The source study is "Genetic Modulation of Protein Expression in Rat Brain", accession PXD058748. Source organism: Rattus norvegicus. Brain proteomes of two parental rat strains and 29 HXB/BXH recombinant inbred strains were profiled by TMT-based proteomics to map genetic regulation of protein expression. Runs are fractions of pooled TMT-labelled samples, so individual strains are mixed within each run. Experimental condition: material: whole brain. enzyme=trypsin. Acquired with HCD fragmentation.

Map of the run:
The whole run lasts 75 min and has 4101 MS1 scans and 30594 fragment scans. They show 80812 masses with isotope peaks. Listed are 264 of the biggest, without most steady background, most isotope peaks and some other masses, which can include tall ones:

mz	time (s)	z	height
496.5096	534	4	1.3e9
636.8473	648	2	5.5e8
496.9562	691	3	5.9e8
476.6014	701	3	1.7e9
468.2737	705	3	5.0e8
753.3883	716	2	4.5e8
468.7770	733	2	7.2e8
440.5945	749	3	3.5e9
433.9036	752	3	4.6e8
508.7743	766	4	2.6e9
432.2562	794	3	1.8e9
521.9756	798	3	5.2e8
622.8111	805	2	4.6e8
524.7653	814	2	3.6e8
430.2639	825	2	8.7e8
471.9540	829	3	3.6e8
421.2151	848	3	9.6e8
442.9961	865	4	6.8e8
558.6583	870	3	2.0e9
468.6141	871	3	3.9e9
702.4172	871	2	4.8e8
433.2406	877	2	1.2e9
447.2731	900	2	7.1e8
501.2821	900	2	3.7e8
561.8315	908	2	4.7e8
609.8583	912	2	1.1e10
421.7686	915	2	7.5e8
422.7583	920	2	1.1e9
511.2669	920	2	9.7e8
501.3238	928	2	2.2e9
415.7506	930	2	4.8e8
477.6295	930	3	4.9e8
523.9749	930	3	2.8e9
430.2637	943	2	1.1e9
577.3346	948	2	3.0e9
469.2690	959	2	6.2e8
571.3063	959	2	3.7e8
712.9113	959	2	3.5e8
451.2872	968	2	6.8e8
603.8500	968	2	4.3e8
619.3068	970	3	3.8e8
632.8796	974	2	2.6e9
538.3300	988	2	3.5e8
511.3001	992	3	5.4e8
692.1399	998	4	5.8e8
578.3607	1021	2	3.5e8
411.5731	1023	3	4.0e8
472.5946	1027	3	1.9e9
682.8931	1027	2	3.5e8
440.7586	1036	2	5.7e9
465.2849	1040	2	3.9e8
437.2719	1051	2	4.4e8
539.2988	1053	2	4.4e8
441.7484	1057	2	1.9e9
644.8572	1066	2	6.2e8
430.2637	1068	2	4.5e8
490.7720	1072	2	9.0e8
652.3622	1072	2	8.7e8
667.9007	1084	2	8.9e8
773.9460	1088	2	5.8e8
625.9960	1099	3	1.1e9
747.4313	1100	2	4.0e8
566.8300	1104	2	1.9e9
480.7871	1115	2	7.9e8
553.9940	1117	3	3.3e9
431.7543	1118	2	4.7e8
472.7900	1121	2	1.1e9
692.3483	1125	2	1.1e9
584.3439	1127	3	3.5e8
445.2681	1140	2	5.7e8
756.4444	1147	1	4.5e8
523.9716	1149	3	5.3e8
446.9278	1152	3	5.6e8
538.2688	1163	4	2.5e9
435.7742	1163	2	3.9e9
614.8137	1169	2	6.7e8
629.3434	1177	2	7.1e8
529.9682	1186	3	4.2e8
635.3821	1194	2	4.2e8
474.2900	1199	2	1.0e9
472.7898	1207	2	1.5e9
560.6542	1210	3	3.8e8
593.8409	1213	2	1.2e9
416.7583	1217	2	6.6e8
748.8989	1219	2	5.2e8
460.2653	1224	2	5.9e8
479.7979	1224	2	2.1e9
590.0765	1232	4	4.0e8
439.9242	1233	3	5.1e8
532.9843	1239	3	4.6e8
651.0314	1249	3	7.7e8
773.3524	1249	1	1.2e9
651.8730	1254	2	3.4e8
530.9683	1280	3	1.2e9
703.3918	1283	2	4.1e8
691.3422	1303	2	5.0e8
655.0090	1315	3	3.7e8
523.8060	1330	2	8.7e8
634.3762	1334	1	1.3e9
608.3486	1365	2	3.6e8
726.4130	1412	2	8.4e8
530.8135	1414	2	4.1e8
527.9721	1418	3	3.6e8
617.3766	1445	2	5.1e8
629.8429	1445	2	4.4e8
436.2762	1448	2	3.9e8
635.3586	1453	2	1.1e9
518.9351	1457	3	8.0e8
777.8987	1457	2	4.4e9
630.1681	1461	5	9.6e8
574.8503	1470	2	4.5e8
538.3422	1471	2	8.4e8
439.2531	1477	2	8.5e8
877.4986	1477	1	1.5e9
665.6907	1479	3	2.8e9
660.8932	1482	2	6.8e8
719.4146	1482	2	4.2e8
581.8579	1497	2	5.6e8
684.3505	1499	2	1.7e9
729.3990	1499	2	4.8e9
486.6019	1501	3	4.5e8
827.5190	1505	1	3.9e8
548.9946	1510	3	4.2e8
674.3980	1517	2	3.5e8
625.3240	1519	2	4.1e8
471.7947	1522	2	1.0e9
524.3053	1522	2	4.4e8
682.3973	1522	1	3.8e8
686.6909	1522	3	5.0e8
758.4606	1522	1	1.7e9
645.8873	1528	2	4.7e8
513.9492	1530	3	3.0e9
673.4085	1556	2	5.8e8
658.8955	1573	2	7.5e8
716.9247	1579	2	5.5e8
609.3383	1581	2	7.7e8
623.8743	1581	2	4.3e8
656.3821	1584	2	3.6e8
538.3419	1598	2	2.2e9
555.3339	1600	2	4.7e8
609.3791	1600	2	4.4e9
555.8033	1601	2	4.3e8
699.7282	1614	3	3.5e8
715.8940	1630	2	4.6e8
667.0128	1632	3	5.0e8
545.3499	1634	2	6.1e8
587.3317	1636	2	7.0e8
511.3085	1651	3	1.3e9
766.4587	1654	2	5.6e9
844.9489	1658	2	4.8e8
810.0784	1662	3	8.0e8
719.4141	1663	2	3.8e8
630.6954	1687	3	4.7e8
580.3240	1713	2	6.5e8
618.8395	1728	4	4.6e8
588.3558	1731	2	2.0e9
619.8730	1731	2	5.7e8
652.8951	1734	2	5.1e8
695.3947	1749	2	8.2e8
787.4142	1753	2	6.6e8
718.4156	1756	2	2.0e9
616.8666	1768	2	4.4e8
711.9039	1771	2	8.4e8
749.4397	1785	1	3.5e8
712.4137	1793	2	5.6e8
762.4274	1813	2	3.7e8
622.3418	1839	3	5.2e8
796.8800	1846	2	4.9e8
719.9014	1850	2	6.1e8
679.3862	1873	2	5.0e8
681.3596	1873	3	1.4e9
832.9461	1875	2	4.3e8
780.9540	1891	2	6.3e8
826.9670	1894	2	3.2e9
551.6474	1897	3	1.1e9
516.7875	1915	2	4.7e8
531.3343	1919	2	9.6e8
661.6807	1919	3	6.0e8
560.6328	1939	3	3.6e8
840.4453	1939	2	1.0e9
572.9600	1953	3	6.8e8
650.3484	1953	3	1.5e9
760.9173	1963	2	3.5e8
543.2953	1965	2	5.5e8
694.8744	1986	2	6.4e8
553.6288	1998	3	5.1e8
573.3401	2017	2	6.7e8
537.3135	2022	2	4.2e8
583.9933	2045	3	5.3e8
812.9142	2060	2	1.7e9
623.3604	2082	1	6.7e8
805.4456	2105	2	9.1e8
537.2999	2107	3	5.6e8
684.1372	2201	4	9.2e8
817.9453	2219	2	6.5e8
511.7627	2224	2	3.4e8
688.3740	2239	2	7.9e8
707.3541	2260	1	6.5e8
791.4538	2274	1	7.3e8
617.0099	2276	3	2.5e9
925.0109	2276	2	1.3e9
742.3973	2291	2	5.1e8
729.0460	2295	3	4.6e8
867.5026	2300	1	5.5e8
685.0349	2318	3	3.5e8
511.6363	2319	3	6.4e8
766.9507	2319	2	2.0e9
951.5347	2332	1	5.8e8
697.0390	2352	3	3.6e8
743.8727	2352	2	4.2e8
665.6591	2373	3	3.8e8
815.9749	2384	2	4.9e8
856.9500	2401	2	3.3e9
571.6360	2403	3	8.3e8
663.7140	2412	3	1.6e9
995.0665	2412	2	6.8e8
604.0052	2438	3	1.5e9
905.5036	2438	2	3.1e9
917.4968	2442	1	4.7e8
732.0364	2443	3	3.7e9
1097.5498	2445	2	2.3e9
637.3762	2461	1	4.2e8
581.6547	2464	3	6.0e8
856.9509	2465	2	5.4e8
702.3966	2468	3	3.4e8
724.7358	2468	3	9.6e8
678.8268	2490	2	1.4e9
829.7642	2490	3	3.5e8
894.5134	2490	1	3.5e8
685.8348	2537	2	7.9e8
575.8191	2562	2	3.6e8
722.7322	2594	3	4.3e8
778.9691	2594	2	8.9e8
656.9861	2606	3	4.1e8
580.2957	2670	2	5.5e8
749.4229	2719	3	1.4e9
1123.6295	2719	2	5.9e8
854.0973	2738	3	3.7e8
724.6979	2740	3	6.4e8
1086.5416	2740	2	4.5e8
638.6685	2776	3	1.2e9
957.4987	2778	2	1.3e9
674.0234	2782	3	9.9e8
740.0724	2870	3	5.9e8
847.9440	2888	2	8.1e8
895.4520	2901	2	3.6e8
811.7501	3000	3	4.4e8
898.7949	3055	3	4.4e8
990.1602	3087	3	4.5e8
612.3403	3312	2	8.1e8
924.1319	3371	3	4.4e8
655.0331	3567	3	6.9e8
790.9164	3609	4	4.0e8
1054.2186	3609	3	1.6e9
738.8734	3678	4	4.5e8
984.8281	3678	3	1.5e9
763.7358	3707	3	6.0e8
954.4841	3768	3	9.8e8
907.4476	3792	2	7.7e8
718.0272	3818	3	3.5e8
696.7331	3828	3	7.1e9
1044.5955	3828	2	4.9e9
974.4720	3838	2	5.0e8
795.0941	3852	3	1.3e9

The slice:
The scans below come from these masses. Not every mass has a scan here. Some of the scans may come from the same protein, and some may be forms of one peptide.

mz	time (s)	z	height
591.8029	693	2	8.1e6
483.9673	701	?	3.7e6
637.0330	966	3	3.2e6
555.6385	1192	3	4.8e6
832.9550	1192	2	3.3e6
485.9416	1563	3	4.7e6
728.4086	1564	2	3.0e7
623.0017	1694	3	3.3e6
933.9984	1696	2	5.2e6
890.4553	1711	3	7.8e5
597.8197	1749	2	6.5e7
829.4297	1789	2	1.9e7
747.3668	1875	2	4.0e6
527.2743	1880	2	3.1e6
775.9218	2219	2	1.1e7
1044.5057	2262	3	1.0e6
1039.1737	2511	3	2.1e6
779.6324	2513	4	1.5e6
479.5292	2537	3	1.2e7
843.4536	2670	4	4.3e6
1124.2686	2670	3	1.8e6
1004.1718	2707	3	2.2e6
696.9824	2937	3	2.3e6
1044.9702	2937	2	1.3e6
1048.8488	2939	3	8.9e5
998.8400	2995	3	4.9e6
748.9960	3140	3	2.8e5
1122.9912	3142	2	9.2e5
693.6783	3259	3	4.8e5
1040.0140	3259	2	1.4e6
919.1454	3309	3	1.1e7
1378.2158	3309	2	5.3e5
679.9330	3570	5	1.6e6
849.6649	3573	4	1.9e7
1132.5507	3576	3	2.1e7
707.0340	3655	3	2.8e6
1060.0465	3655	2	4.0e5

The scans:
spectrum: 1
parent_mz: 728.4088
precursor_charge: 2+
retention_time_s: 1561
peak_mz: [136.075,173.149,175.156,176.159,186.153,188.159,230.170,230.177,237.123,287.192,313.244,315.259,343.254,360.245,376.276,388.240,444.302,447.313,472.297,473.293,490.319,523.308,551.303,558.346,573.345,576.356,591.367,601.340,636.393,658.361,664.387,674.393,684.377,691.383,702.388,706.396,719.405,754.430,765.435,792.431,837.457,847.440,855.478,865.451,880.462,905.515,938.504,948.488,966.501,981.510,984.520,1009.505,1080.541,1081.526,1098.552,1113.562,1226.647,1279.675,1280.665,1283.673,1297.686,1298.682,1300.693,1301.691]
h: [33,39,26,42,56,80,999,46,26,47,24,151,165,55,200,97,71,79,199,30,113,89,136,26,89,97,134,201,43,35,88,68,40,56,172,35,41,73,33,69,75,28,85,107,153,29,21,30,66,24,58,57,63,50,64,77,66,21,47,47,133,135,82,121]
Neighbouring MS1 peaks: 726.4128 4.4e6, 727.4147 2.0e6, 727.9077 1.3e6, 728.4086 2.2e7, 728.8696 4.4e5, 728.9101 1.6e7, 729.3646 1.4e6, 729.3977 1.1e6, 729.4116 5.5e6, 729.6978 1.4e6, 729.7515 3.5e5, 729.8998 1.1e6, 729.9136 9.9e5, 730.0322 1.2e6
Fragment assignments: y1 (376.276), y2 (490.319), y3 (591.367), y4 (754.430), y5 (855.478), y6 (984.520), y7 (1113.562), b1 (343.254), b2 (472.297), b3 (601.340), b4 (702.388), b5 (865.451), b6 (966.501), b7 (1080.541), y2-17 (473.293), b4-18 (684.377), b5-18 (847.440), b6-18 (948.488), a1 (315.259), a2 (444.302), a3 (573.345), a4 (674.393), a5 (837.457), a6 (938.504), prec-18^2 (719.405), immonium Y (136.075), cleaved tag (230.170)
Suggested sequence: (tmt)-LEETYTNK(tmt) - 99%
From: Hydroxymethylglutaryl-CoA synthase, mitochondrial (Hmgcs2, P22791)

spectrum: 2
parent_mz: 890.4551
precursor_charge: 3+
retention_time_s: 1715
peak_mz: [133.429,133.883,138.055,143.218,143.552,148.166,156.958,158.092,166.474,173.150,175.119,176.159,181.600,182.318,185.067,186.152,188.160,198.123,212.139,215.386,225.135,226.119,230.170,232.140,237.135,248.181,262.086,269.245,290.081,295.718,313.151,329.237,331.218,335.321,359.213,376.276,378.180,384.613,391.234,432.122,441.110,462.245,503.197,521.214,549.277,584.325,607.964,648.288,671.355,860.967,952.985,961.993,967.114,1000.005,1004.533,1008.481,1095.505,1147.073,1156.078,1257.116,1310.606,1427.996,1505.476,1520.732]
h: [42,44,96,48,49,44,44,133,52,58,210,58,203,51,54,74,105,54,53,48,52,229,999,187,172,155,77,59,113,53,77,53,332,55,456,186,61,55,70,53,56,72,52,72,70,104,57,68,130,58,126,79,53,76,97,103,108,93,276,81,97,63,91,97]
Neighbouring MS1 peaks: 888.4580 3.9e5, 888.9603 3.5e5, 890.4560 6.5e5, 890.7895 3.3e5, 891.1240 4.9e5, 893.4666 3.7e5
Fragment assignments: y1 (175.119), y2 (232.140), y4 (521.214), y9 (1008.481), y10 (1095.505), y12 (1310.606), y14 (1520.732), y18^2 (1000.005), y21^2 (1156.078), b1 (359.213), b3 (584.325), b4 (671.355), b16^2 (961.993), y1-17 (158.092), y21-18^2 (1147.073), b7-17 (1004.533), b16-18^2 (952.985), a1 (331.218), internal PQS (313.151), cleaved tag (230.170)
Suggested sequence: (tmt)-EPQSPRPQPLSQSSSSLLC(cam)EGR - 99%
From: G protein regulated inducer of neurite outgrowth 2 (Gprin2, D3ZH78)

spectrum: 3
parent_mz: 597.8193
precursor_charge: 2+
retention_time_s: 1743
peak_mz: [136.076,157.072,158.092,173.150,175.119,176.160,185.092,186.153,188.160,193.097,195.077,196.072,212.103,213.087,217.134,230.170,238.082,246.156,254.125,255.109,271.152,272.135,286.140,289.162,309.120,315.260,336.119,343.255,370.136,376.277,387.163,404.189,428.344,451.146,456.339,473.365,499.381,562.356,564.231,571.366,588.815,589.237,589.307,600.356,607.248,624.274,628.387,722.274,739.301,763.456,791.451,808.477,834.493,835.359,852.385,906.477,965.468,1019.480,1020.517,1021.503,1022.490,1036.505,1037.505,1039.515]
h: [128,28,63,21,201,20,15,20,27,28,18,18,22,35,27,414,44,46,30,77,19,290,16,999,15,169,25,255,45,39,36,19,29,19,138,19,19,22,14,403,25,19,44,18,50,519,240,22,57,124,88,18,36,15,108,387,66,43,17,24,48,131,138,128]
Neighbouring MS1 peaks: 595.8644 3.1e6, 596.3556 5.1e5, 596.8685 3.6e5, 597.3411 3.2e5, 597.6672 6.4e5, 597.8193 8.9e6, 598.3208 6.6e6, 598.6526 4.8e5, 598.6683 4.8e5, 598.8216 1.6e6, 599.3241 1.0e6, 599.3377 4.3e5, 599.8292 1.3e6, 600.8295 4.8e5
Fragment assignments: y1 (175.119), y2 (289.162), y3 (404.189), y5 (624.274), y6 (739.301), y7 (852.385), b1 (343.255), b2 (456.339), b3 (571.366), b4 (628.387), b5 (791.451), b6 (906.477), b7 (1020.517), y1-17 (158.092), y2-18 (271.152), y2-17 (272.135), y3-17 (387.163), y5-17 (607.248), y6-17 (722.274), y7-17 (835.359), a1 (315.260), a2 (428.344), a5 (763.456), prec-18^2 (588.815), prec-17^2 (589.307), internal LDG (286.140), internal DGY (336.119), internal DGYD (451.146), immonium Y (136.076), cleaved tag (230.170)
Suggested sequence: (tmt)-LLDGYDNR - 99%
From: Gamma-aminobutyric acid receptor subunit alpha-1 (Gabra1, P62813) (or a close relative)

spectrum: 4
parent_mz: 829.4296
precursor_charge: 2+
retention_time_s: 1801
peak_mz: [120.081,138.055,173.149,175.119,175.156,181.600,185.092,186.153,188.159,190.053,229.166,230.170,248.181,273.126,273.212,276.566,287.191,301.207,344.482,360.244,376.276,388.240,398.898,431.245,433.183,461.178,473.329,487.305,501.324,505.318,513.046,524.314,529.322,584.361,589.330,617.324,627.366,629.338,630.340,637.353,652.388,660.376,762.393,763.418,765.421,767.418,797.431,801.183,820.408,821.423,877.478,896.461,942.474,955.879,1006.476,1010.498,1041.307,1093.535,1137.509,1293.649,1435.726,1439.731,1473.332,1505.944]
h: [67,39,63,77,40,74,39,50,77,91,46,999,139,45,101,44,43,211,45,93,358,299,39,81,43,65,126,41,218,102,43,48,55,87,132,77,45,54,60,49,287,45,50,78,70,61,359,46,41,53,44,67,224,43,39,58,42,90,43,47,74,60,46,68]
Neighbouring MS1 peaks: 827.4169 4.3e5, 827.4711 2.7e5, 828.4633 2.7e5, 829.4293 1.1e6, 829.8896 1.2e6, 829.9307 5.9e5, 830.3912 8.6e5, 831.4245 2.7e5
Fragment assignments: y1 (376.276), y2 (505.318), y3 (652.388), y4 (767.418), y5 (896.461), y6 (1010.498), b1 (301.207), b2 (388.240), b3 (501.324), b5 (762.393), b7 (1006.476), y2-18 (487.305), y7-64 (1093.535), y9-64 (1293.649), b4-64 (584.361), b4-18 (630.340), b7-64 (942.474), a1 (273.212), a2 (360.244), a3 (473.329), prec-64^2 (797.431), immonium F (120.081), cleaved tag (230.170)
Suggested sequence: (tmt)-ASLM(ox)NEDFEK(tmt) - 99%
From: Protein kinase C and casein kinase substrate in neurons 2 protein (Pacsin2, Q9QY17)

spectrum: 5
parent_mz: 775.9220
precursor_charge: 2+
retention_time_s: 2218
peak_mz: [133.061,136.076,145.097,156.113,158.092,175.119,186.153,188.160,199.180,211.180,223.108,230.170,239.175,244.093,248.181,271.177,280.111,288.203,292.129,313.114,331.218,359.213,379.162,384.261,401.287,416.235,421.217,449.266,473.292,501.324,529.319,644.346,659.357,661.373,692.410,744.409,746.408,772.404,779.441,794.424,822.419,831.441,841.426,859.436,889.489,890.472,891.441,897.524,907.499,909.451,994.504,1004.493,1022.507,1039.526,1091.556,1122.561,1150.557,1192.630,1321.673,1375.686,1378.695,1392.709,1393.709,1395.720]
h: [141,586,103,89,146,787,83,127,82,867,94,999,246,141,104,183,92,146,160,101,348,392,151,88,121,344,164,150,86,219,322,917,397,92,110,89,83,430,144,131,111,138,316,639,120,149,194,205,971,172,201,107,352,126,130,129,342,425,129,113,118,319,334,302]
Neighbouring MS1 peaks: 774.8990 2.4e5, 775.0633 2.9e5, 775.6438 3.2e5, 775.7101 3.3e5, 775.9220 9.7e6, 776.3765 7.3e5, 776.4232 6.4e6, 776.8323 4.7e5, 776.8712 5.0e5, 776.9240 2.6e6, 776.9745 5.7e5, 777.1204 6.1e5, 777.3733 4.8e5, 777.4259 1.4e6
Fragment assignments: y1 (175.119), y2 (288.203), y3 (401.287), y5 (692.410), y6 (779.441), y7 (907.499), y10 (1192.630), b1 (359.213), b2 (416.235), b3 (529.319), b4 (644.346), b5 (772.404), b6 (859.436), b7 (1022.507), b8 (1150.557), y1-17 (158.092), y2-17 (271.177), y3-17 (384.261), y7-18 (889.489), y7-17 (890.472), b6-18 (841.426), b7-18 (1004.493), a1 (331.218), a3 (501.324), a5 (744.409), a6 (831.441), a7 (994.504), a8 (1122.561), internal DQ (244.093), internal YQ (292.129), internal QSY (379.162), immonium Y (136.076), cleaved tag (230.170)
Suggested sequence: (tmt)-EGIDQSYQLLR - 99%
From: F-box only protein 21 (Predicted) (Fbxo21, A6J1M6)

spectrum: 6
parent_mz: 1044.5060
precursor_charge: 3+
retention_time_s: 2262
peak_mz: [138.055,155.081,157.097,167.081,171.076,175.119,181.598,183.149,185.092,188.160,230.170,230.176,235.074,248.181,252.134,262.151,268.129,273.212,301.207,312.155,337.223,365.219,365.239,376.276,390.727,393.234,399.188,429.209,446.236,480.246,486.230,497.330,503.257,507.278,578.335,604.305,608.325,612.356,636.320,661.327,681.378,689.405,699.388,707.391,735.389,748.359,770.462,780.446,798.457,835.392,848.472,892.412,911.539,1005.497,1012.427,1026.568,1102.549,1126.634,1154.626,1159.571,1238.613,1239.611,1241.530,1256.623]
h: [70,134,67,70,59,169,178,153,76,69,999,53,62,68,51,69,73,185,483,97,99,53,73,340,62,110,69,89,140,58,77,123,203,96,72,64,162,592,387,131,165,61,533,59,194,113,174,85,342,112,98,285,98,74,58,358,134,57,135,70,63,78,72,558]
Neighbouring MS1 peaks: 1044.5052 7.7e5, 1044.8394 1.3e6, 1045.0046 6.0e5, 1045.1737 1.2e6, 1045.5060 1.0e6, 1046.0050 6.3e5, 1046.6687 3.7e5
Fragment assignments: y1 (175.119), y2 (262.151), y4 (446.236), y5 (503.257), y5^2 (252.134), y6 (604.305), y7 (661.327), y8 (748.359), y9 (835.392), y10 (892.412), y11 (1005.497), y12 (1102.549), y13 (1159.571), y14 (1256.623), b1 (301.207), b3 (497.330), b4 (612.356), b5 (699.388), b6 (798.457), b7 (911.539), b8 (1026.568), b9 (1154.626), y4-17 (429.209), y5-17 (486.230), y14-18 (1238.613), b5-18 (681.378), b6-18 (780.446), a1 (273.212), a6 (770.462), a9 (1126.634), internal PG (155.081), internal PS-28 (157.097), internal PS-18 (167.081), internal PS (185.092), internal SM(ox) (235.074), internal PVD (312.155), internal PGPL (365.219), internal PVDS (399.188), cleaved tag (230.170), y14-18 13C (1239.611)
Suggested sequence: (tmt)-APVDSVLDQPSTSM(ox)SDPGPLGSSGTGPSSR - 99%
From: Rab11 family-interacting protein 5 (Rab11fip5, A0A0G2K1W1)

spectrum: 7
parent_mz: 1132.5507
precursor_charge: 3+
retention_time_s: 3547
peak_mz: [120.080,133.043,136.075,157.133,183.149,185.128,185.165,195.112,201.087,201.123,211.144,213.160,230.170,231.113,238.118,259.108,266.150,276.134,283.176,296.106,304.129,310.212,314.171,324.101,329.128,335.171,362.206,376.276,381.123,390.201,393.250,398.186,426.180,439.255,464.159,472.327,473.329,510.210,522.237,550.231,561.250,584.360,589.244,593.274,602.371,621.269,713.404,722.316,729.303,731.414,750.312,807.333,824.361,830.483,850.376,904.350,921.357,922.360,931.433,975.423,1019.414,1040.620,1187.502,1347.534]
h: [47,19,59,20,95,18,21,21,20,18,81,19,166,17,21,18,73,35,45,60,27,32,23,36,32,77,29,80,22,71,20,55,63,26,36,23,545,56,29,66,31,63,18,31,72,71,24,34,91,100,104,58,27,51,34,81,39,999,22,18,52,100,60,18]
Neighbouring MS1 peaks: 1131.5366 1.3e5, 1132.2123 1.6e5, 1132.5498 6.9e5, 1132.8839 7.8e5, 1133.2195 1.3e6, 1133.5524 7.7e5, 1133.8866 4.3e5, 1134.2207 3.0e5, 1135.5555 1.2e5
Fragment assignments: y1 (376.276), y2 (473.329), y3 (602.371), y4 (731.414), y5 (830.483), y7 (1040.620), b1 (390.201), b2 (550.231), b3 (621.269), b4 (750.312), b5 (807.333), b6 (922.360), b7 (1019.414), b9 (1187.502), b10 (1347.534), y3-18 (584.360), y4-18 (713.404), b6-18 (904.350), a1 (362.206), a2 (522.237), a3 (593.274), a4 (722.316), internal LA-28 (157.133), internal PL-28 (183.149), internal LA (185.128), internal VL-28 (185.165), internal PP (195.112), internal AE (201.087), internal TV (201.123), internal PL (211.144), internal VL (213.160), internal PPA (266.150), internal FQ (276.134), internal C(cam)Y-28 (296.106), internal PLV (310.212), internal LAE (314.171), internal C(cam)Y (324.101), internal PAC(cam) (329.128), internal C(cam)YG (381.123), internal PPAC(cam) (426.180), internal PLVE (439.255), internal PPAC(cam)Y (589.244), immonium F (120.080), immonium C(cam) (133.043), immonium Y (136.075), cleaved tag (230.170)
Suggested sequence: (tmt)-C(cam)C(cam)AEGDPPAC(cam)YGTVLAEFQPLVEEPK(tmt) - 99%
From: Albumin (Alb, P02770)

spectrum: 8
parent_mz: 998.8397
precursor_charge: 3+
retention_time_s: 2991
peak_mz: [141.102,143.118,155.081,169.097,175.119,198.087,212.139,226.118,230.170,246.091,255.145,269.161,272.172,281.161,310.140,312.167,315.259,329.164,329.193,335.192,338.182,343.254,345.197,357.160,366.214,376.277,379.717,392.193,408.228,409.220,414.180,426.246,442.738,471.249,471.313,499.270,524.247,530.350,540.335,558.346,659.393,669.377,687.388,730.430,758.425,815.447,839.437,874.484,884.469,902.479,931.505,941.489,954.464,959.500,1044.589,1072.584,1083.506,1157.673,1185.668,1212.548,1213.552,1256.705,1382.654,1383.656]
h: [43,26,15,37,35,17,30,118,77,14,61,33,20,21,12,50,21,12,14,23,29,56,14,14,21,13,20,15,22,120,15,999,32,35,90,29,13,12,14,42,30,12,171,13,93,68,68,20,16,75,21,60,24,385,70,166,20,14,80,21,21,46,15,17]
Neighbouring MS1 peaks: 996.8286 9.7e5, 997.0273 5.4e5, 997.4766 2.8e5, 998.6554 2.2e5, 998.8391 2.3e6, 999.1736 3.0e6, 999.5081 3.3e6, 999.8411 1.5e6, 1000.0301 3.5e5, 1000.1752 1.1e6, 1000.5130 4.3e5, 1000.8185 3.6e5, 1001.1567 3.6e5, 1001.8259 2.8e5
Fragment assignments: y1 (175.119), y2 (272.172), y3 (329.193), y4 (426.246), y8 (839.437), y9 (954.464), y10 (1083.506), y11 (1212.548), y13 (1382.654), b1 (343.254), b2 (471.313), b3 (558.346), b4 (687.388), b5 (758.425), b6 (815.447), b7 (902.479), b8 (959.500), b9 (1072.584), b10 (1185.668), b11 (1256.705), y2-17 (255.145), y3-17 (312.167), y4-17 (409.220), y5-17 (524.247), b3-18 (540.335), b4-18 (669.377), b7-18 (884.469), b8-18 (941.489), a1 (315.259), a3 (530.350), a4 (659.393), a5 (730.430), a7 (874.484), a8 (931.505), a9 (1044.589), a10 (1157.673), internal AP-28 (141.102), internal PG (155.081), internal AP (169.097), internal PAG (226.118), internal GMG (246.091), internal PAGM (357.160), internal PAGMG (414.180), cleaved tag (230.170), y11 13C (1213.552), y13 13C (1383.656)
Suggested sequence: (tmt)-LQSEAGSGILAPAGMGLEEDGLQDPGPR - 99%
From: Rab11 family-interacting protein 5 (Rab11fip5, A0A0G2K1W1)

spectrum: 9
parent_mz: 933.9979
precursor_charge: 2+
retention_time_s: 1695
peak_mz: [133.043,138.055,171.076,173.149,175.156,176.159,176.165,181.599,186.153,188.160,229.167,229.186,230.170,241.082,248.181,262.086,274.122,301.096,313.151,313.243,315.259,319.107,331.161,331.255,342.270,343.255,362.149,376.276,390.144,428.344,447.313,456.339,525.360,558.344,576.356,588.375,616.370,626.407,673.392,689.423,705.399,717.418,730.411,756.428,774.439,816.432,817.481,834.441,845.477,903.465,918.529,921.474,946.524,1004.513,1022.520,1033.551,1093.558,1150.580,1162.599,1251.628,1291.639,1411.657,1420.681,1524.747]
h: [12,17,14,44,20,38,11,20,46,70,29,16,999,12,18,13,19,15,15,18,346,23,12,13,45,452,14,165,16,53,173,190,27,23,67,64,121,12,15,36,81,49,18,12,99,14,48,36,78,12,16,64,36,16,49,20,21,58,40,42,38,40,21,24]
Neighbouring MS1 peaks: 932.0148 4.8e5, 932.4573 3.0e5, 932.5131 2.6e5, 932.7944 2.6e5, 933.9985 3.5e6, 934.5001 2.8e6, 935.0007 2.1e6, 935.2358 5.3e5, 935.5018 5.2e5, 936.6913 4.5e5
Fragment assignments: y1 (376.276), y2 (447.313), y3 (576.356), y4 (705.399), y5 (834.441), y6 (921.474), y7 (1022.520), y8 (1093.558), y9 (1150.580), y10 (1251.628), y11 (1411.657), y12 (1524.747), b1 (343.255), b2 (456.339), b3 (616.370), b4 (717.418), b5 (774.439), b6 (845.477), b7 (946.524), b8 (1033.551), b9 (1162.599), b10 (1291.639), b11 (1420.681), y3-18 (558.344), y5-18 (816.432), y6-18 (903.465), y7-18 (1004.513), b5-18 (756.428), a1 (315.259), a2 (428.344), a3 (588.375), a4 (689.423), a6 (817.481), a7 (918.529), internal C(cam)T (262.086), internal IC(cam) (274.122), internal C(cam)TG-18 (301.096), internal C(cam)TG (319.107), internal TGAT (331.161), internal C(cam)TGA (390.144), immonium C(cam) (133.043), cleaved tag (230.170)
Suggested sequence: (tmt)-IIC(cam)TGATSEEEAK(tmt) - 99%
From: TATA box-binding protein-like 1 (rCG_41948, A6JUP5)

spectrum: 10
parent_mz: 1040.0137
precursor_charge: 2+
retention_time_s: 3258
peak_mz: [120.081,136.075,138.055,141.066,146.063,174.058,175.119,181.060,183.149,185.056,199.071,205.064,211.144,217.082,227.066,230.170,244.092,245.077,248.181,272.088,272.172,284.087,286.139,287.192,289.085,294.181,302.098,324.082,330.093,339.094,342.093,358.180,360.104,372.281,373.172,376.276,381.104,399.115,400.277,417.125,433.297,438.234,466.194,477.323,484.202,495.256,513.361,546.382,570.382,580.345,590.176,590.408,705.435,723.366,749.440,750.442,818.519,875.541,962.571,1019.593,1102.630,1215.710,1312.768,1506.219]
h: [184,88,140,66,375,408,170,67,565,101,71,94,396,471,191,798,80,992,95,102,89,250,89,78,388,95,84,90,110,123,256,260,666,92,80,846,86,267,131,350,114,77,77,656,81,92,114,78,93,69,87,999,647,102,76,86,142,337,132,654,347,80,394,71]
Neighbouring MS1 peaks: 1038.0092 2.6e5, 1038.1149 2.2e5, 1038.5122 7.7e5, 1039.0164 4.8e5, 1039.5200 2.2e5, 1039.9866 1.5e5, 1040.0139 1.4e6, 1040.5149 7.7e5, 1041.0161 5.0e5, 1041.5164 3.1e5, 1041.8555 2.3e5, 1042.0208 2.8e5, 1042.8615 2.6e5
Fragment assignments: y1 (376.276), y2 (477.323), y3 (590.408), y4 (705.435), y5 (818.519), y6 (875.541), y7 (962.571), y8 (1019.593), b1 (174.058), b2 (289.085), b5 (590.176), y9-64 (1102.630), y10-64 (1215.710), y11-64 (1312.768), a1 (146.063), internal EDG-18 (284.087), internal DGL (286.139), internal EDG (302.098), internal DED-18 (342.093), internal PLM(ox) (358.180), internal DED (360.104), internal SGID (373.172), internal DEDG (417.125), cleaved tag (230.170)
Suggested sequence: (ac)-MDEDGLPLM(ox)GSGIDLTK(tmt) - 99%
From: WASH complex subunit 3 (Washc3, D3ZKX1)

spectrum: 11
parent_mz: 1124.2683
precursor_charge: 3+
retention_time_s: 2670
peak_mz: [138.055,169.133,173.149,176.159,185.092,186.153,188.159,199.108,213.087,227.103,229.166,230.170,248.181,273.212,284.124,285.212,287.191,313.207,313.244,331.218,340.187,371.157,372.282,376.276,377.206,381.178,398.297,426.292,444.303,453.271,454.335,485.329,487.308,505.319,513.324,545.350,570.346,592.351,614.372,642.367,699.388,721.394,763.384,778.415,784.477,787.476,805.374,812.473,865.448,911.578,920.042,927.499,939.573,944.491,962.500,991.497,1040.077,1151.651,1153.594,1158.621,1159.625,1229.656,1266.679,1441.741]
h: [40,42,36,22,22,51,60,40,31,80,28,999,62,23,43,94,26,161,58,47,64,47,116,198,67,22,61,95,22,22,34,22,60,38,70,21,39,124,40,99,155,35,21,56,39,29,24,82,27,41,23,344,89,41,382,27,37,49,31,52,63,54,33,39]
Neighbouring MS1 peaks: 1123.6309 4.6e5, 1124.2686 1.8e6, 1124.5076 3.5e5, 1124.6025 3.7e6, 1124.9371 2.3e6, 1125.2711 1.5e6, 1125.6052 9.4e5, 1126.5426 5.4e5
Fragment assignments: y1 (376.276), y2 (505.319), y3 (592.351), y4 (721.394), y5 (778.415), y6 (865.448), y7 (962.500), y9 (1158.621), y10 (1229.656), y12 (1441.741), b1 (377.206), b5 (763.384), b7 (991.497), y2-18 (487.308), y7-18 (944.491), b2-64 (426.292), b3-64 (513.324), b4-64 (642.367), b5-64 (699.388), b6-64 (812.473), b7-64 (927.499), b9-64 (1153.594), b10-64 (1266.679), internal PDA (284.124), internal PEL (340.187), internal PSGE (371.157), internal PDAP (381.178), internal PELL (453.271), internal K(tmt)PD (570.346), internal PELLEK(tmt) (939.573), cleaved tag (230.170), y9 13C (1159.625)
Suggested sequence: (tmt)-M(ox)ISEGLDPELLEK(tmt)PDAPVPSGESEK(tmt) - 99%
From: WASH complex subunit 3 (Washc3, D3ZKX1)

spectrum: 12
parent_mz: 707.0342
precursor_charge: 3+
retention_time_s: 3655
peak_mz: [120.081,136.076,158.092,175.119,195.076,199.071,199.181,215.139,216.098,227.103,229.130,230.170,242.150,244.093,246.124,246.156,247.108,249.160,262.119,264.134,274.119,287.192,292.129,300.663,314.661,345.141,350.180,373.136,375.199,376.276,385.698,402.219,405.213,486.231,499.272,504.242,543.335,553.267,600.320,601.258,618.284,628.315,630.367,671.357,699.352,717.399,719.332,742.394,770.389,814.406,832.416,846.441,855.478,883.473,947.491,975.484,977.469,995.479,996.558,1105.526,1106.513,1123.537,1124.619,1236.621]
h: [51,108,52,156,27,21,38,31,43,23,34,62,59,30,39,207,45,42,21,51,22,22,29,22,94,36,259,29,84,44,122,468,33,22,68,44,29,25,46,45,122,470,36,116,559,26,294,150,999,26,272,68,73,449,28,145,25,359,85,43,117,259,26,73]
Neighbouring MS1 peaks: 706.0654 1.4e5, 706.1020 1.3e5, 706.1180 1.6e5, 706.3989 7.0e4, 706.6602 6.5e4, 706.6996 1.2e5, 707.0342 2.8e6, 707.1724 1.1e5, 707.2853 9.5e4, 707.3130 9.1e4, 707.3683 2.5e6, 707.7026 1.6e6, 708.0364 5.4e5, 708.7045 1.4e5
Fragment assignments: y1 (175.119), y2 (246.156), y3 (375.199), y4 (504.242), y5 (618.284), y6 (719.332), y7 (832.416), y8 (995.479), y9 (1123.537), y10 (1236.621), b1 (287.192), b2 (402.219), b3 (499.272), b4 (628.315), b5 (699.352), b6 (770.389), b7 (883.473), b8 (996.558), b9 (1124.619), y1-17 (158.092), y2-17 (229.130), y4-18 (486.231), y5-17 (601.258), y7-18 (814.406), y8-18 (977.469), y9-18 (1105.526), y9-17 (1106.513), y9-18^2 (553.267), a4 (600.320), a5 (671.357), a6 (742.394), a7 (855.478), internal LT (215.139), internal TN (216.098), internal PE (227.103), internal IQ (242.150), internal NE (244.093), internal QY-28 (264.134), internal QY (292.129), internal TNE (345.141), internal NEE (373.136), internal IQY (405.213), immonium Y (136.076), cleaved tag (230.170)
Suggested sequence: (tmt)-GDPEAALIQYLTNEEAR - 99%
From: RNA binding motif protein 27 (Rbm27, A0ABK0L4J7)

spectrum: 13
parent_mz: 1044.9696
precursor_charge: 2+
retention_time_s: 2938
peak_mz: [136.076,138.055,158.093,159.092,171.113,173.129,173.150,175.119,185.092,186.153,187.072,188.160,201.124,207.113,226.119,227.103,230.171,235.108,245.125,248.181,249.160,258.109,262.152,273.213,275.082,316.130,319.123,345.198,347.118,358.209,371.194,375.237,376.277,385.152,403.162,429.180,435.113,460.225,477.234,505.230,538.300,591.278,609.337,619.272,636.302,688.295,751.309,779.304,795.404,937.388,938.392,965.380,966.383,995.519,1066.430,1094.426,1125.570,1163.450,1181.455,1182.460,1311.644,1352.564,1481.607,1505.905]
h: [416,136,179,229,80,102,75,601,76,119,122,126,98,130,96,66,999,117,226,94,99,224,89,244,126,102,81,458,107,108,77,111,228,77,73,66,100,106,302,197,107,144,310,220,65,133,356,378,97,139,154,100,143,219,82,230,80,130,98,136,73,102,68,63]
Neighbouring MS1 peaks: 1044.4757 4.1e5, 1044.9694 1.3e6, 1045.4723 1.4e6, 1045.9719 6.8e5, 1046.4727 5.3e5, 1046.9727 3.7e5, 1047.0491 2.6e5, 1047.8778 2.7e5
Fragment assignments: y1 (175.119), y2 (262.152), y3 (375.237), y4 (538.300), y5 (609.337), y7 (795.404), y9 (995.519), b1 (345.198), b2 (505.230), b3 (619.272), b4 (779.304), b5 (965.380), b6 (1094.426), b7 (1181.455), y1-17 (158.093), y2-17 (245.125), y3-17 (358.209), b7-18 (1163.450), a2 (477.234), a3 (591.278), a4 (751.309), a5 (937.388), a6 (1066.430), internal LG (171.113), internal SL-28 (173.129), internal GE (187.072), internal SL (201.124), internal AY-28 (207.113), internal AY (235.108), internal GEA (258.109), internal C(cam)N (275.082), internal WE (316.130), internal C(cam)W-28 (319.123), internal C(cam)W (347.118), internal LGEA (371.194), internal WES-18 (385.152), internal WES (403.162), internal C(cam)NC(cam) (435.113), immonium Y (136.076), immonium W (159.092), cleaved tag (230.171), a5 13C (938.392), b7 13C (1182.460)
Suggested sequence: (tmt)-DC(cam)NC(cam)WESLGEAYLSR - 99%
From: SKI3 subunit of superkiller complex (Skic3, D3ZL50)

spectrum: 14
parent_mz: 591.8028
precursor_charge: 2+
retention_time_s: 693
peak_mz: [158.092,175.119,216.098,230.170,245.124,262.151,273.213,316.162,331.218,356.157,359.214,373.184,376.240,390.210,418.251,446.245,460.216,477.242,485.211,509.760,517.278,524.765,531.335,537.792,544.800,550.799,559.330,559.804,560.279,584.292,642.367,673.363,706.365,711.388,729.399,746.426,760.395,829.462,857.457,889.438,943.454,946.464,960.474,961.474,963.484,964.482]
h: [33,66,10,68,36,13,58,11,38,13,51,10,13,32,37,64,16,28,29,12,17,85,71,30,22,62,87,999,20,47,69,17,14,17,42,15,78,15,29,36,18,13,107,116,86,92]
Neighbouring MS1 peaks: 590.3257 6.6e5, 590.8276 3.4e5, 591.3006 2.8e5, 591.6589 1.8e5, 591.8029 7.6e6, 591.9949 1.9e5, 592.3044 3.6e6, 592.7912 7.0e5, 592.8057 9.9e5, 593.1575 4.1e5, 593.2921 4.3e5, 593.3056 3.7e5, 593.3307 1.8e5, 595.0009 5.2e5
Fragment assignments: y1 (175.119), y2 (262.151), y3 (390.210), y4 (477.242), b1 (359.214), b2 (446.245), b3 (559.330), b4 (706.365), y1-17 (158.092), y2-17 (245.124), y3-17 (373.184), y4-17 (460.216), y5-64 (560.279), y6-64 (673.363), y7-64 (760.395), b4-64 (642.367), b5-64 (729.399), b6-64 (857.457), a1 (331.218), a2 (418.251), a3 (531.335), prec-64^2 (559.804), cleaved tag (230.170)
Suggested sequence: (tmt)-ESLM(ox)SQSR - 99%
From: COMM domain-containing protein 1 (rCG_23272, A6JQ61)

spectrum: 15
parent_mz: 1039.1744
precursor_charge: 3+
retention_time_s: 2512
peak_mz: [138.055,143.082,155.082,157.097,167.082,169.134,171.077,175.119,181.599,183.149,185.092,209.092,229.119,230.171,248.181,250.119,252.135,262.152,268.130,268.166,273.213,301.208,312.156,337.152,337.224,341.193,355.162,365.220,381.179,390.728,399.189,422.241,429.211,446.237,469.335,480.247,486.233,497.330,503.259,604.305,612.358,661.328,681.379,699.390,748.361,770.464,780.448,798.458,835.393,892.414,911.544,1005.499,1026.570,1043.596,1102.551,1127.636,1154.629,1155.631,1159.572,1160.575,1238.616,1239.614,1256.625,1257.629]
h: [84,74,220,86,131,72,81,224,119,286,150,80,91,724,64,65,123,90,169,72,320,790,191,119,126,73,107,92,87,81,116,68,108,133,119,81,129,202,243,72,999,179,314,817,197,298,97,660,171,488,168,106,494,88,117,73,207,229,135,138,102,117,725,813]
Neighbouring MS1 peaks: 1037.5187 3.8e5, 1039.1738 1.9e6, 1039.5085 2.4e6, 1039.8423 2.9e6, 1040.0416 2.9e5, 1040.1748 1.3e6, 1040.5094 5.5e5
Relative to scan 6, this peptide measures about 15.99 Da lighter. Recurring here: that scan's y7, y8, y9, y10, y11, y12, y13 and y14.
Fragment assignments: y1 (175.119), y2 (262.152), y4 (446.237), y5 (503.259), y5^2 (252.135), y6 (604.305), y7 (661.328), y8 (748.361), y9 (835.393), y10 (892.414), y11 (1005.499), y12 (1102.551), y13 (1159.572), y14 (1256.625), b1 (301.208), b3 (497.330), b4 (612.358), b5 (699.390), b6 (798.458), b7 (911.544), b8 (1026.570), b9 (1154.629), y4-17 (429.211), y5-17 (486.233), y14-18 (1238.616), b5-18 (681.379), b6-18 (780.448), a1 (273.213), a3 (469.335), a6 (770.464), internal PG (155.082), internal PS-28 (157.097), internal PS-18 (167.082), internal PS (185.092), internal LD (229.119), internal GPL (268.166), internal PVD (312.156), internal PGPL (365.220), internal PVDS (399.189), internal PGPLG (422.241), cleaved tag (230.171), b9 13C (1155.631), y13 13C (1160.575), y14-18 13C (1239.614), y14 13C (1257.629)
Suggested sequence: (tmt)-APVDSVLDQPSTSMSDPGPLGSSGTGPSSR - 99%
From: Rab11 family-interacting protein 5 (Rab11fip5, A0A0G2K1W1)

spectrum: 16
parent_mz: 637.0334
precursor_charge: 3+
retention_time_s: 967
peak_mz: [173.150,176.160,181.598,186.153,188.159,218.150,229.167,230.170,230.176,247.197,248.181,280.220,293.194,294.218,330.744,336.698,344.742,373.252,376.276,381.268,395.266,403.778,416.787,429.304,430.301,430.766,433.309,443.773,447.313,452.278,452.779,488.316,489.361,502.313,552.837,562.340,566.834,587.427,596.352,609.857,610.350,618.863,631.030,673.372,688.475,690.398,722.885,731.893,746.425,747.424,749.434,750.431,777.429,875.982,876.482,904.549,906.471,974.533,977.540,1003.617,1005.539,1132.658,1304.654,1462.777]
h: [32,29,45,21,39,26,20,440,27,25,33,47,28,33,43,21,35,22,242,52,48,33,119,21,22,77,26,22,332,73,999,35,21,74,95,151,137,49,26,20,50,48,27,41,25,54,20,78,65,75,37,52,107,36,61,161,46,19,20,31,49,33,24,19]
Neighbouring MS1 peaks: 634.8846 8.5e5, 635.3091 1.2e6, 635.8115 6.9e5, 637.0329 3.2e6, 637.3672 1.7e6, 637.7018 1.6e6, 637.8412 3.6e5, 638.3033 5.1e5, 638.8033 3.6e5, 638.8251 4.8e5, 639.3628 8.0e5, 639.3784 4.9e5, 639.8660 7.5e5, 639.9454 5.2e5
Fragment assignments: y1 (376.276), y2 (447.313), y3 (562.340), y4 (690.398), y5 (777.429), y6 (906.471), y7 (1005.539), b1 (587.427), b1^2 (294.218), b2 (688.475), b2^2 (344.742), b3^2 (395.266), b4 (904.549), b4^2 (452.779), b5 (1003.617), b5^2 (502.313), b6 (1132.658), b6^2 (566.834), b7^2 (610.350), b9 (1462.777), b9^2 (731.893), y2-18 (429.304), y4-17 (673.372), y4-18^2 (336.698), y10-18 (1304.654), b4-18^2 (443.773), b9-18^2 (722.885), prec-18^3 (631.030), cleaved tag (230.170)
Suggested sequence: (tmt)-K(tmt)TTDVESQDAK(tmt) - 99%
From: Zinc finger protein 830 (Znf830, Q3MHS2)

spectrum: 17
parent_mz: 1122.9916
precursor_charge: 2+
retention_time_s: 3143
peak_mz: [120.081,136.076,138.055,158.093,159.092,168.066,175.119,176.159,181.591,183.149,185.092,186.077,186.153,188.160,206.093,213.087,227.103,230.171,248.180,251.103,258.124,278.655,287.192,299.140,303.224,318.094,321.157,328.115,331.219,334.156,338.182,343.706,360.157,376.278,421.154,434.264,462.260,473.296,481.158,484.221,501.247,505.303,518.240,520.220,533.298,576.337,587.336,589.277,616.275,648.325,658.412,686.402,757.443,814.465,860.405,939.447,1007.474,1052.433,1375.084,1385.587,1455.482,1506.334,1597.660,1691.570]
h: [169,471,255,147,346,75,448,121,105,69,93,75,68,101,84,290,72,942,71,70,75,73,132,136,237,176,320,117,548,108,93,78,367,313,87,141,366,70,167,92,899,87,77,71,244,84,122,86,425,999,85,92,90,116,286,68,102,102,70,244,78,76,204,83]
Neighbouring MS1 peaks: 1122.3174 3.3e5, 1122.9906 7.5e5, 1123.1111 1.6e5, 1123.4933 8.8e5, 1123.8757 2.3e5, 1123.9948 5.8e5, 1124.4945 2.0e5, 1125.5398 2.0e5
Fragment assignments: y1 (175.119), y2 (338.182), y3 (501.247), y4 (616.275), y8 (1052.433), y10 (1385.587), y12 (1597.660), b1 (331.219), b2 (462.260), b3 (533.298), b4 (648.325), b6 (860.405), b7 (1007.474), y1-17 (158.093), y2-17 (321.157), y3-17 (484.221), a1 (303.224), a2 (434.264), a3 (505.303), internal DP-28 (185.092), internal DP (213.087), internal YS (251.103), internal WA (258.124), internal SDD (318.094), internal DPD (328.115), internal FW (334.156), internal PDF (360.157), internal YSDD (481.158), internal DFWA (520.220), immonium F (120.081), immonium Y (136.076), immonium W (159.092), cleaved tag (230.171)
Suggested sequence: (tmt)-TMADPDFWAYSDDYYR - 99%
From: RING-type E3 ubiquitin transferase (Pja1, A0A8I6AEG5)

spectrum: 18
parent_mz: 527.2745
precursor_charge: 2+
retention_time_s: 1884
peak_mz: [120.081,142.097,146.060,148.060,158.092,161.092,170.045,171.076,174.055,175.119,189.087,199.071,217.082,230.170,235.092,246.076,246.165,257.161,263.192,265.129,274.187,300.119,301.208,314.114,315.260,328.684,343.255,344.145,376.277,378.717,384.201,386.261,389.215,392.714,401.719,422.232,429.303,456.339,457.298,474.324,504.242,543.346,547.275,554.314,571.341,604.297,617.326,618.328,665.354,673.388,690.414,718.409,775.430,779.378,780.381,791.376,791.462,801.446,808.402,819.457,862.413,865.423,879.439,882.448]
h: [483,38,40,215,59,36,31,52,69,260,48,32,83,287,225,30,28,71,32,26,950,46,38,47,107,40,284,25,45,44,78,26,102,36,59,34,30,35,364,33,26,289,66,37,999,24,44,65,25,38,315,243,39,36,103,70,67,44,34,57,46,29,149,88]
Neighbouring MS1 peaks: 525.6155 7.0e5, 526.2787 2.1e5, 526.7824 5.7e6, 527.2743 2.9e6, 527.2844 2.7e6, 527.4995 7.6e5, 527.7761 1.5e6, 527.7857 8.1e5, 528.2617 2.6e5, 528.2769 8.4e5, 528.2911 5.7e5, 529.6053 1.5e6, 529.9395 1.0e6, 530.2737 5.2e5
Fragment assignments: y1 (148.060), y2 (235.092), b1 (343.255), b2 (457.298), b3 (571.341), b4 (718.409), b5 (819.457), y2-18 (217.082), b3-17 (554.314), b5-18 (801.446), a1 (315.260), a2 (429.303), a3 (543.346), a4 (690.414), a5 (791.462), internal TS-28 (161.092), internal TS-18 (171.076), internal TS (189.087), immonium F (120.081), cleaved tag (230.170)
Suggested sequence: (tmt)-INNFTSE - 80%
From: Glycerophosphodiester phosphodiesterase domain containing 2 (Predicted), isoform CRA_a (Gdpd2, A6IQ87), if the peptide is right

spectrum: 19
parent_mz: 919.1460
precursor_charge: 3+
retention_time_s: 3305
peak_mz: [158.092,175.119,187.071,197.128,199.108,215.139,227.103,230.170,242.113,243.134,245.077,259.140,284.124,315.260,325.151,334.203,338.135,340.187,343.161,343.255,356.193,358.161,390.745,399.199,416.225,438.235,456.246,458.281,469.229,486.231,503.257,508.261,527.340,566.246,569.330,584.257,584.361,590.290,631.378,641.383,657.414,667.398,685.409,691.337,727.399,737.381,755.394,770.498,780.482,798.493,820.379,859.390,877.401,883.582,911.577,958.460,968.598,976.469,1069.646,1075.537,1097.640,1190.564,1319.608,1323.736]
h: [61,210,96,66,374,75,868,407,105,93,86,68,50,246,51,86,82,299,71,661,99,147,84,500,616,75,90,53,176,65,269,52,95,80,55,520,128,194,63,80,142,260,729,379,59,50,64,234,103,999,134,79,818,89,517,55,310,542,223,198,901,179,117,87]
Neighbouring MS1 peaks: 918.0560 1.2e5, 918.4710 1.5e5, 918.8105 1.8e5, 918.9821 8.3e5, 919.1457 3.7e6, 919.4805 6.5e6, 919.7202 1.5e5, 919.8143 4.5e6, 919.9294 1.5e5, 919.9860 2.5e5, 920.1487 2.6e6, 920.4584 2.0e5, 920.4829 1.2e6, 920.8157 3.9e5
Fragment assignments: y1 (175.119), y4 (416.225), y5 (503.257), y6 (590.290), y7 (691.337), y8 (820.379), y9 (877.401), y10 (976.469), y11 (1075.537), y12 (1190.564), y13 (1319.608), b1 (343.255), b3 (527.340), b4 (584.361), b5 (685.409), b6 (798.493), b7 (911.577), b8 (968.598), b9 (1097.640), b11 (1323.736), y1-17 (158.092), y4-17 (399.199), y5-17 (486.231), y9-18 (859.390), y10-18 (958.460), b5-18 (667.398), b6-18 (780.482), a1 (315.260), a5 (657.414), a6 (770.498), a7 (883.582), a9 (1069.646), internal GE (187.071), internal TL-18 (197.128), internal EP-28 (199.108), internal TL (215.139), internal EP (227.103), internal PSG (242.113), internal EL (243.134), internal ED (245.077), internal GEP (284.124), internal PEL (340.187), internal PSGT (343.161), internal LED (358.161), internal PSGTL (456.246), internal EPEL (469.229), internal PSGTLI (569.330), internal PELED (584.257), cleaved tag (230.170)
Suggested sequence: (tmt)-LPSGTLIGEPELEDVVGETSSPGSR - 99%
From: Rab11 family-interacting protein 5 (Rab11fip5, A0A0G2K1W1)

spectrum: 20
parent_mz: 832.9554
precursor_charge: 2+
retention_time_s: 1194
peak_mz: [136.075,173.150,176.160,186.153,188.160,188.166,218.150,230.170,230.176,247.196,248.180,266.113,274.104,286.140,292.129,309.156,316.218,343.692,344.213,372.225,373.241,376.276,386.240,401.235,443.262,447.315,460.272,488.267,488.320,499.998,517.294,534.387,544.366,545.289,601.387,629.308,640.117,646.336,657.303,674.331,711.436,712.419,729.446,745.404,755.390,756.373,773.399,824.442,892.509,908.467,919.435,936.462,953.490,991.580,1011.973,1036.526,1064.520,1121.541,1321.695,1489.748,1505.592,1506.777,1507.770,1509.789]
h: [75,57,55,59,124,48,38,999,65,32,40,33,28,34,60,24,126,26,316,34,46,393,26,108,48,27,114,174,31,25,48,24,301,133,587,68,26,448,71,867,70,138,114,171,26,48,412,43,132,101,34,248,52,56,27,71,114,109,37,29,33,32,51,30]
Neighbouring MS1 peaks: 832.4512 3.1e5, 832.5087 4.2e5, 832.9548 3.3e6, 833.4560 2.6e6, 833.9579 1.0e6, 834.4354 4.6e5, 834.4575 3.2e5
Fragment assignments: y1 (376.276), y2 (447.315), y3 (544.366), y4 (601.387), y5 (729.446), y6 (892.509), y7 (991.580), y11 (1321.695), b1 (344.213), b2 (401.235), b3 (488.267), b4 (545.289), b5 (674.331), b6 (773.399), b7 (936.462), b8 (1064.520), b9 (1121.541), y5-17 (712.419), b5-17 (657.303), b6-18 (755.390), b6-17 (756.373), b7-17 (919.435), a1 (316.218), a2 (373.241), a3 (460.272), a4 (517.294), a5 (646.336), a6 (745.404), a7 (908.467), a8 (1036.526), prec-17^2 (824.442), internal SGE (274.104), internal GEV (286.140), internal YQ (292.129), immonium Y (136.075), cleaved tag (230.170)
Suggested sequence: (tmt)-NGSGEVYQGPAK(tmt) - 99%
From: Peroxisomal multifunctional enzyme type 2 (Hsd17b4, P97852)

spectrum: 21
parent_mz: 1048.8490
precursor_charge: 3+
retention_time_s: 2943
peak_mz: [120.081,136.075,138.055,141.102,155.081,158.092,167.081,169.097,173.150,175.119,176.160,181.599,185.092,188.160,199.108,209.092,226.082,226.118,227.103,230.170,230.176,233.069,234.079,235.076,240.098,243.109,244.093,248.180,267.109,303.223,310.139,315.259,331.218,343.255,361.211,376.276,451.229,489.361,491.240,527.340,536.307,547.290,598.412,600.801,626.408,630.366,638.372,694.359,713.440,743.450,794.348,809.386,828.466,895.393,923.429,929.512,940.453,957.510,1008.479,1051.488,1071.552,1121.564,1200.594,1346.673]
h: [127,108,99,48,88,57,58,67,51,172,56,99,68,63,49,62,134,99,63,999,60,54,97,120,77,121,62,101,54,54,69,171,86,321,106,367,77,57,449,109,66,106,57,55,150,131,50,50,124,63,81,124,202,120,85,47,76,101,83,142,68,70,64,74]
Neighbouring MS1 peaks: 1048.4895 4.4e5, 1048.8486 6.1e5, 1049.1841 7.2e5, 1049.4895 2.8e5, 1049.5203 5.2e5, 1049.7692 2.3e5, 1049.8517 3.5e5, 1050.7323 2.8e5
Fragment assignments: y1 (175.119), y5 (491.240), y8 (794.348), y9 (895.393), y10 (1008.479), y11 (1121.564), y14 (1346.673), b1 (343.255), b3 (527.340), b4 (626.408), b5 (713.440), b6 (828.466), b7 (957.510), b8 (1071.552), b9 (1200.594), y1-17 (158.092), a1 (315.259), a4 (598.412), a7 (929.512), internal GPA (226.118), internal AGD (244.093), cleaved tag (230.170)
Suggested sequence: (tmt)-LPSVSDENENQLAGDGPALLTTSDGAMGR - 99%
From: Consortin, connexin sorting protein (Cnst, A0A8I5ZKG8)

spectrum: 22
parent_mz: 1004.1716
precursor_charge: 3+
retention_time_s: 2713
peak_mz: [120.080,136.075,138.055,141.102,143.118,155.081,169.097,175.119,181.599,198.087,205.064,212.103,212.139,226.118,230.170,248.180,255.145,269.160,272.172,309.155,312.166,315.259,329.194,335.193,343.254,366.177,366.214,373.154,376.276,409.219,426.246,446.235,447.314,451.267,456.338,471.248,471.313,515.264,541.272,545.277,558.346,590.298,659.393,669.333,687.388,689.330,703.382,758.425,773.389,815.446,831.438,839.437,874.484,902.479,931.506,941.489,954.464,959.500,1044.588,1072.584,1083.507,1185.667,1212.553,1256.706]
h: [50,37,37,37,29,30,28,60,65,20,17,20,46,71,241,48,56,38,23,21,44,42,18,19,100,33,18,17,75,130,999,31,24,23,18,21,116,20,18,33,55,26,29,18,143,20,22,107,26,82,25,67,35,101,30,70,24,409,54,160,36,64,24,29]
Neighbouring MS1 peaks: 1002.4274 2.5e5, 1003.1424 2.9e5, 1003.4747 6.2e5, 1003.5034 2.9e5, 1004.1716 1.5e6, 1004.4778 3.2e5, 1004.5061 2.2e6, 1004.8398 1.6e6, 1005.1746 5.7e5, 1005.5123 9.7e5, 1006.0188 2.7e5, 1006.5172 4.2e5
Against scan 8, this peptide measures about 16.00 Da heavier. The peaks in common include that scan's y1, y2, y3, y4, y8, y9, y10 and y11.
Fragment assignments: y1 (175.119), y2 (272.172), y3 (329.194), y4 (426.246), y5 (541.272), y6 (669.333), y8 (839.437), y9 (954.464), y10 (1083.507), y11 (1212.553), b1 (343.254), b2 (471.313), b3 (558.346), b4 (687.388), b5 (758.425), b6 (815.446), b7 (902.479), b8 (959.500), b9 (1072.584), b10 (1185.667), b11 (1256.706), y2-17 (255.145), y3-17 (312.166), y4-17 (409.219), b8-18 (941.489), a1 (315.259), a4 (659.393), a7 (874.484), a8 (931.506), a9 (1044.588), internal AP-28 (141.102), internal PG (155.081), internal AP (169.097), internal GM(ox) (205.064), internal PAG (226.118), internal PAGM(ox) (373.154), cleaved tag (230.170)
Suggested sequence: (tmt)-LQSEAGSGILAPAGM(ox)GLEEDGLQDPGPR - 99%
From: Rab11 family-interacting protein 5 (Rab11fip5, A0A0G2K1W1)

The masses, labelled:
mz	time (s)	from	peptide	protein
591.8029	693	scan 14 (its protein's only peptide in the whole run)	(tmt)-ESLM(ox)SQSR	COMM domain-containing protein 1 (A6JQ61) (rests on one peptide)
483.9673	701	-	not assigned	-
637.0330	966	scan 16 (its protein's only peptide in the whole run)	(tmt)-K(tmt)TTDVESQDAK(tmt)	Znf830 (rests on one peptide)
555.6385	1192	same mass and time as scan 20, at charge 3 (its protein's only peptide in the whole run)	(tmt)-NGSGEVYQGPAK(tmt)	Hsd17b4 (rests on one peptide)
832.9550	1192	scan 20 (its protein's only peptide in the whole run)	(tmt)-NGSGEVYQGPAK(tmt)	Hsd17b4 (rests on one peptide)
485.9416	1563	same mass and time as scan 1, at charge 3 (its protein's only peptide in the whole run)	(tmt)-LEETYTNK(tmt)	Hmgcs2 (rests on one peptide)
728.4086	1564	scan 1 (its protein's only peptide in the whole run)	(tmt)-LEETYTNK(tmt)	Hmgcs2 (rests on one peptide)
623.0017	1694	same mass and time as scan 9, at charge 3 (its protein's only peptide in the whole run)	(tmt)-IIC(cam)TGATSEEEAK(tmt)	TATA box-binding protein-like 1 (A6JUP5) (rests on one peptide)
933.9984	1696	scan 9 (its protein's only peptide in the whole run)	(tmt)-IIC(cam)TGATSEEEAK(tmt)	TATA box-binding protein-like 1 (A6JUP5) (rests on one peptide)
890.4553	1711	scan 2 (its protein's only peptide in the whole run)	(tmt)-EPQSPRPQPLSQSSSSLLC(cam)EGR	Gprin2 (rests on one peptide)
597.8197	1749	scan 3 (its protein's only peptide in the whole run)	(tmt)-LLDGYDNR	Gabra1 (or a close relative) (rests on one peptide)
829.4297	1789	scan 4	(tmt)-ASLM(ox)NEDFEK(tmt)	Pacsin2
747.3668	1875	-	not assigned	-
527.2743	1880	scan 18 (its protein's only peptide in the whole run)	(tmt)-INNFTSE (uncertain)	Gdpd2, if the peptide is right (rests on one peptide)
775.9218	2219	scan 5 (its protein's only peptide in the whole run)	(tmt)-EGIDQSYQLLR	Fbxo21 (rests on one peptide)
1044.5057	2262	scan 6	(tmt)-APVDSVLDQPSTSM(ox)SDPGPLGSSGTGPSSR	Rab11fip5
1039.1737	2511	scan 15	(tmt)-APVDSVLDQPSTSMSDPGPLGSSGTGPSSR	Rab11fip5
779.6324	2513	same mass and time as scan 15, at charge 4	(tmt)-APVDSVLDQPSTSMSDPGPLGSSGTGPSSR	Rab11fip5
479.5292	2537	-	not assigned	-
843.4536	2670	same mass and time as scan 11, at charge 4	(tmt)-M(ox)ISEGLDPELLEK(tmt)PDAPVPSGESEK(tmt)	Washc3
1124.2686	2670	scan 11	(tmt)-M(ox)ISEGLDPELLEK(tmt)PDAPVPSGESEK(tmt)	Washc3
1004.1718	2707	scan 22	(tmt)-LQSEAGSGILAPAGM(ox)GLEEDGLQDPGPR	Rab11fip5
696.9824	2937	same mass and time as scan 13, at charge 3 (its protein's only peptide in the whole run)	(tmt)-DC(cam)NC(cam)WESLGEAYLSR	Skic3 (rests on one peptide)
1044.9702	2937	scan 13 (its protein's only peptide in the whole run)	(tmt)-DC(cam)NC(cam)WESLGEAYLSR	Skic3 (rests on one peptide)
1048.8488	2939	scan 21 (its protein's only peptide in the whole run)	(tmt)-LPSVSDENENQLAGDGPALLTTSDGAMGR	Cnst (rests on one peptide)
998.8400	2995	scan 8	(tmt)-LQSEAGSGILAPAGMGLEEDGLQDPGPR	Rab11fip5
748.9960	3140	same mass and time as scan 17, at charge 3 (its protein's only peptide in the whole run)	(tmt)-TMADPDFWAYSDDYYR	Pja1 (rests on one peptide)
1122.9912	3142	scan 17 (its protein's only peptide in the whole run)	(tmt)-TMADPDFWAYSDDYYR	Pja1 (rests on one peptide)
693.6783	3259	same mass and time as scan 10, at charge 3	(ac)-MDEDGLPLM(ox)GSGIDLTK(tmt)	Washc3
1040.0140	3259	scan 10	(ac)-MDEDGLPLM(ox)GSGIDLTK(tmt)	Washc3
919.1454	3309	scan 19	(tmt)-LPSGTLIGEPELEDVVGETSSPGSR	Rab11fip5
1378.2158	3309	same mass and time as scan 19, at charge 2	(tmt)-LPSGTLIGEPELEDVVGETSSPGSR	Rab11fip5
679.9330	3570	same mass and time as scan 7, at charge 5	(tmt)-C(cam)C(cam)AEGDPPAC(cam)YGTVLAEFQPLVEEPK(tmt)	Alb
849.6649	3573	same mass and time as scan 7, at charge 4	(tmt)-C(cam)C(cam)AEGDPPAC(cam)YGTVLAEFQPLVEEPK(tmt)	Alb
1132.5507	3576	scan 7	(tmt)-C(cam)C(cam)AEGDPPAC(cam)YGTVLAEFQPLVEEPK(tmt)	Alb
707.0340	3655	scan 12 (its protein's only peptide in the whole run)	(tmt)-GDPEAALIQYLTNEEAR	Rbm27 (rests on one peptide)
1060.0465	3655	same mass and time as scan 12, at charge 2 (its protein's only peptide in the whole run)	(tmt)-GDPEAALIQYLTNEEAR	Rbm27 (rests on one peptide)

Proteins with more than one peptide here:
- Scans 6, 8, 15, 19 and 22: 3 peptides of Rab11 family-interacting protein 5 (Rab11fip5, A0A0G2K1W1). These scans cover residues 651-678, 706-735 and 949-973 of its 1317 residues.
- Scans 10 and 11: 2 peptides of WASH complex subunit 3 (Washc3, D3ZKX1). These scans cover residues 1-17 and 156-180 of its 232 residues.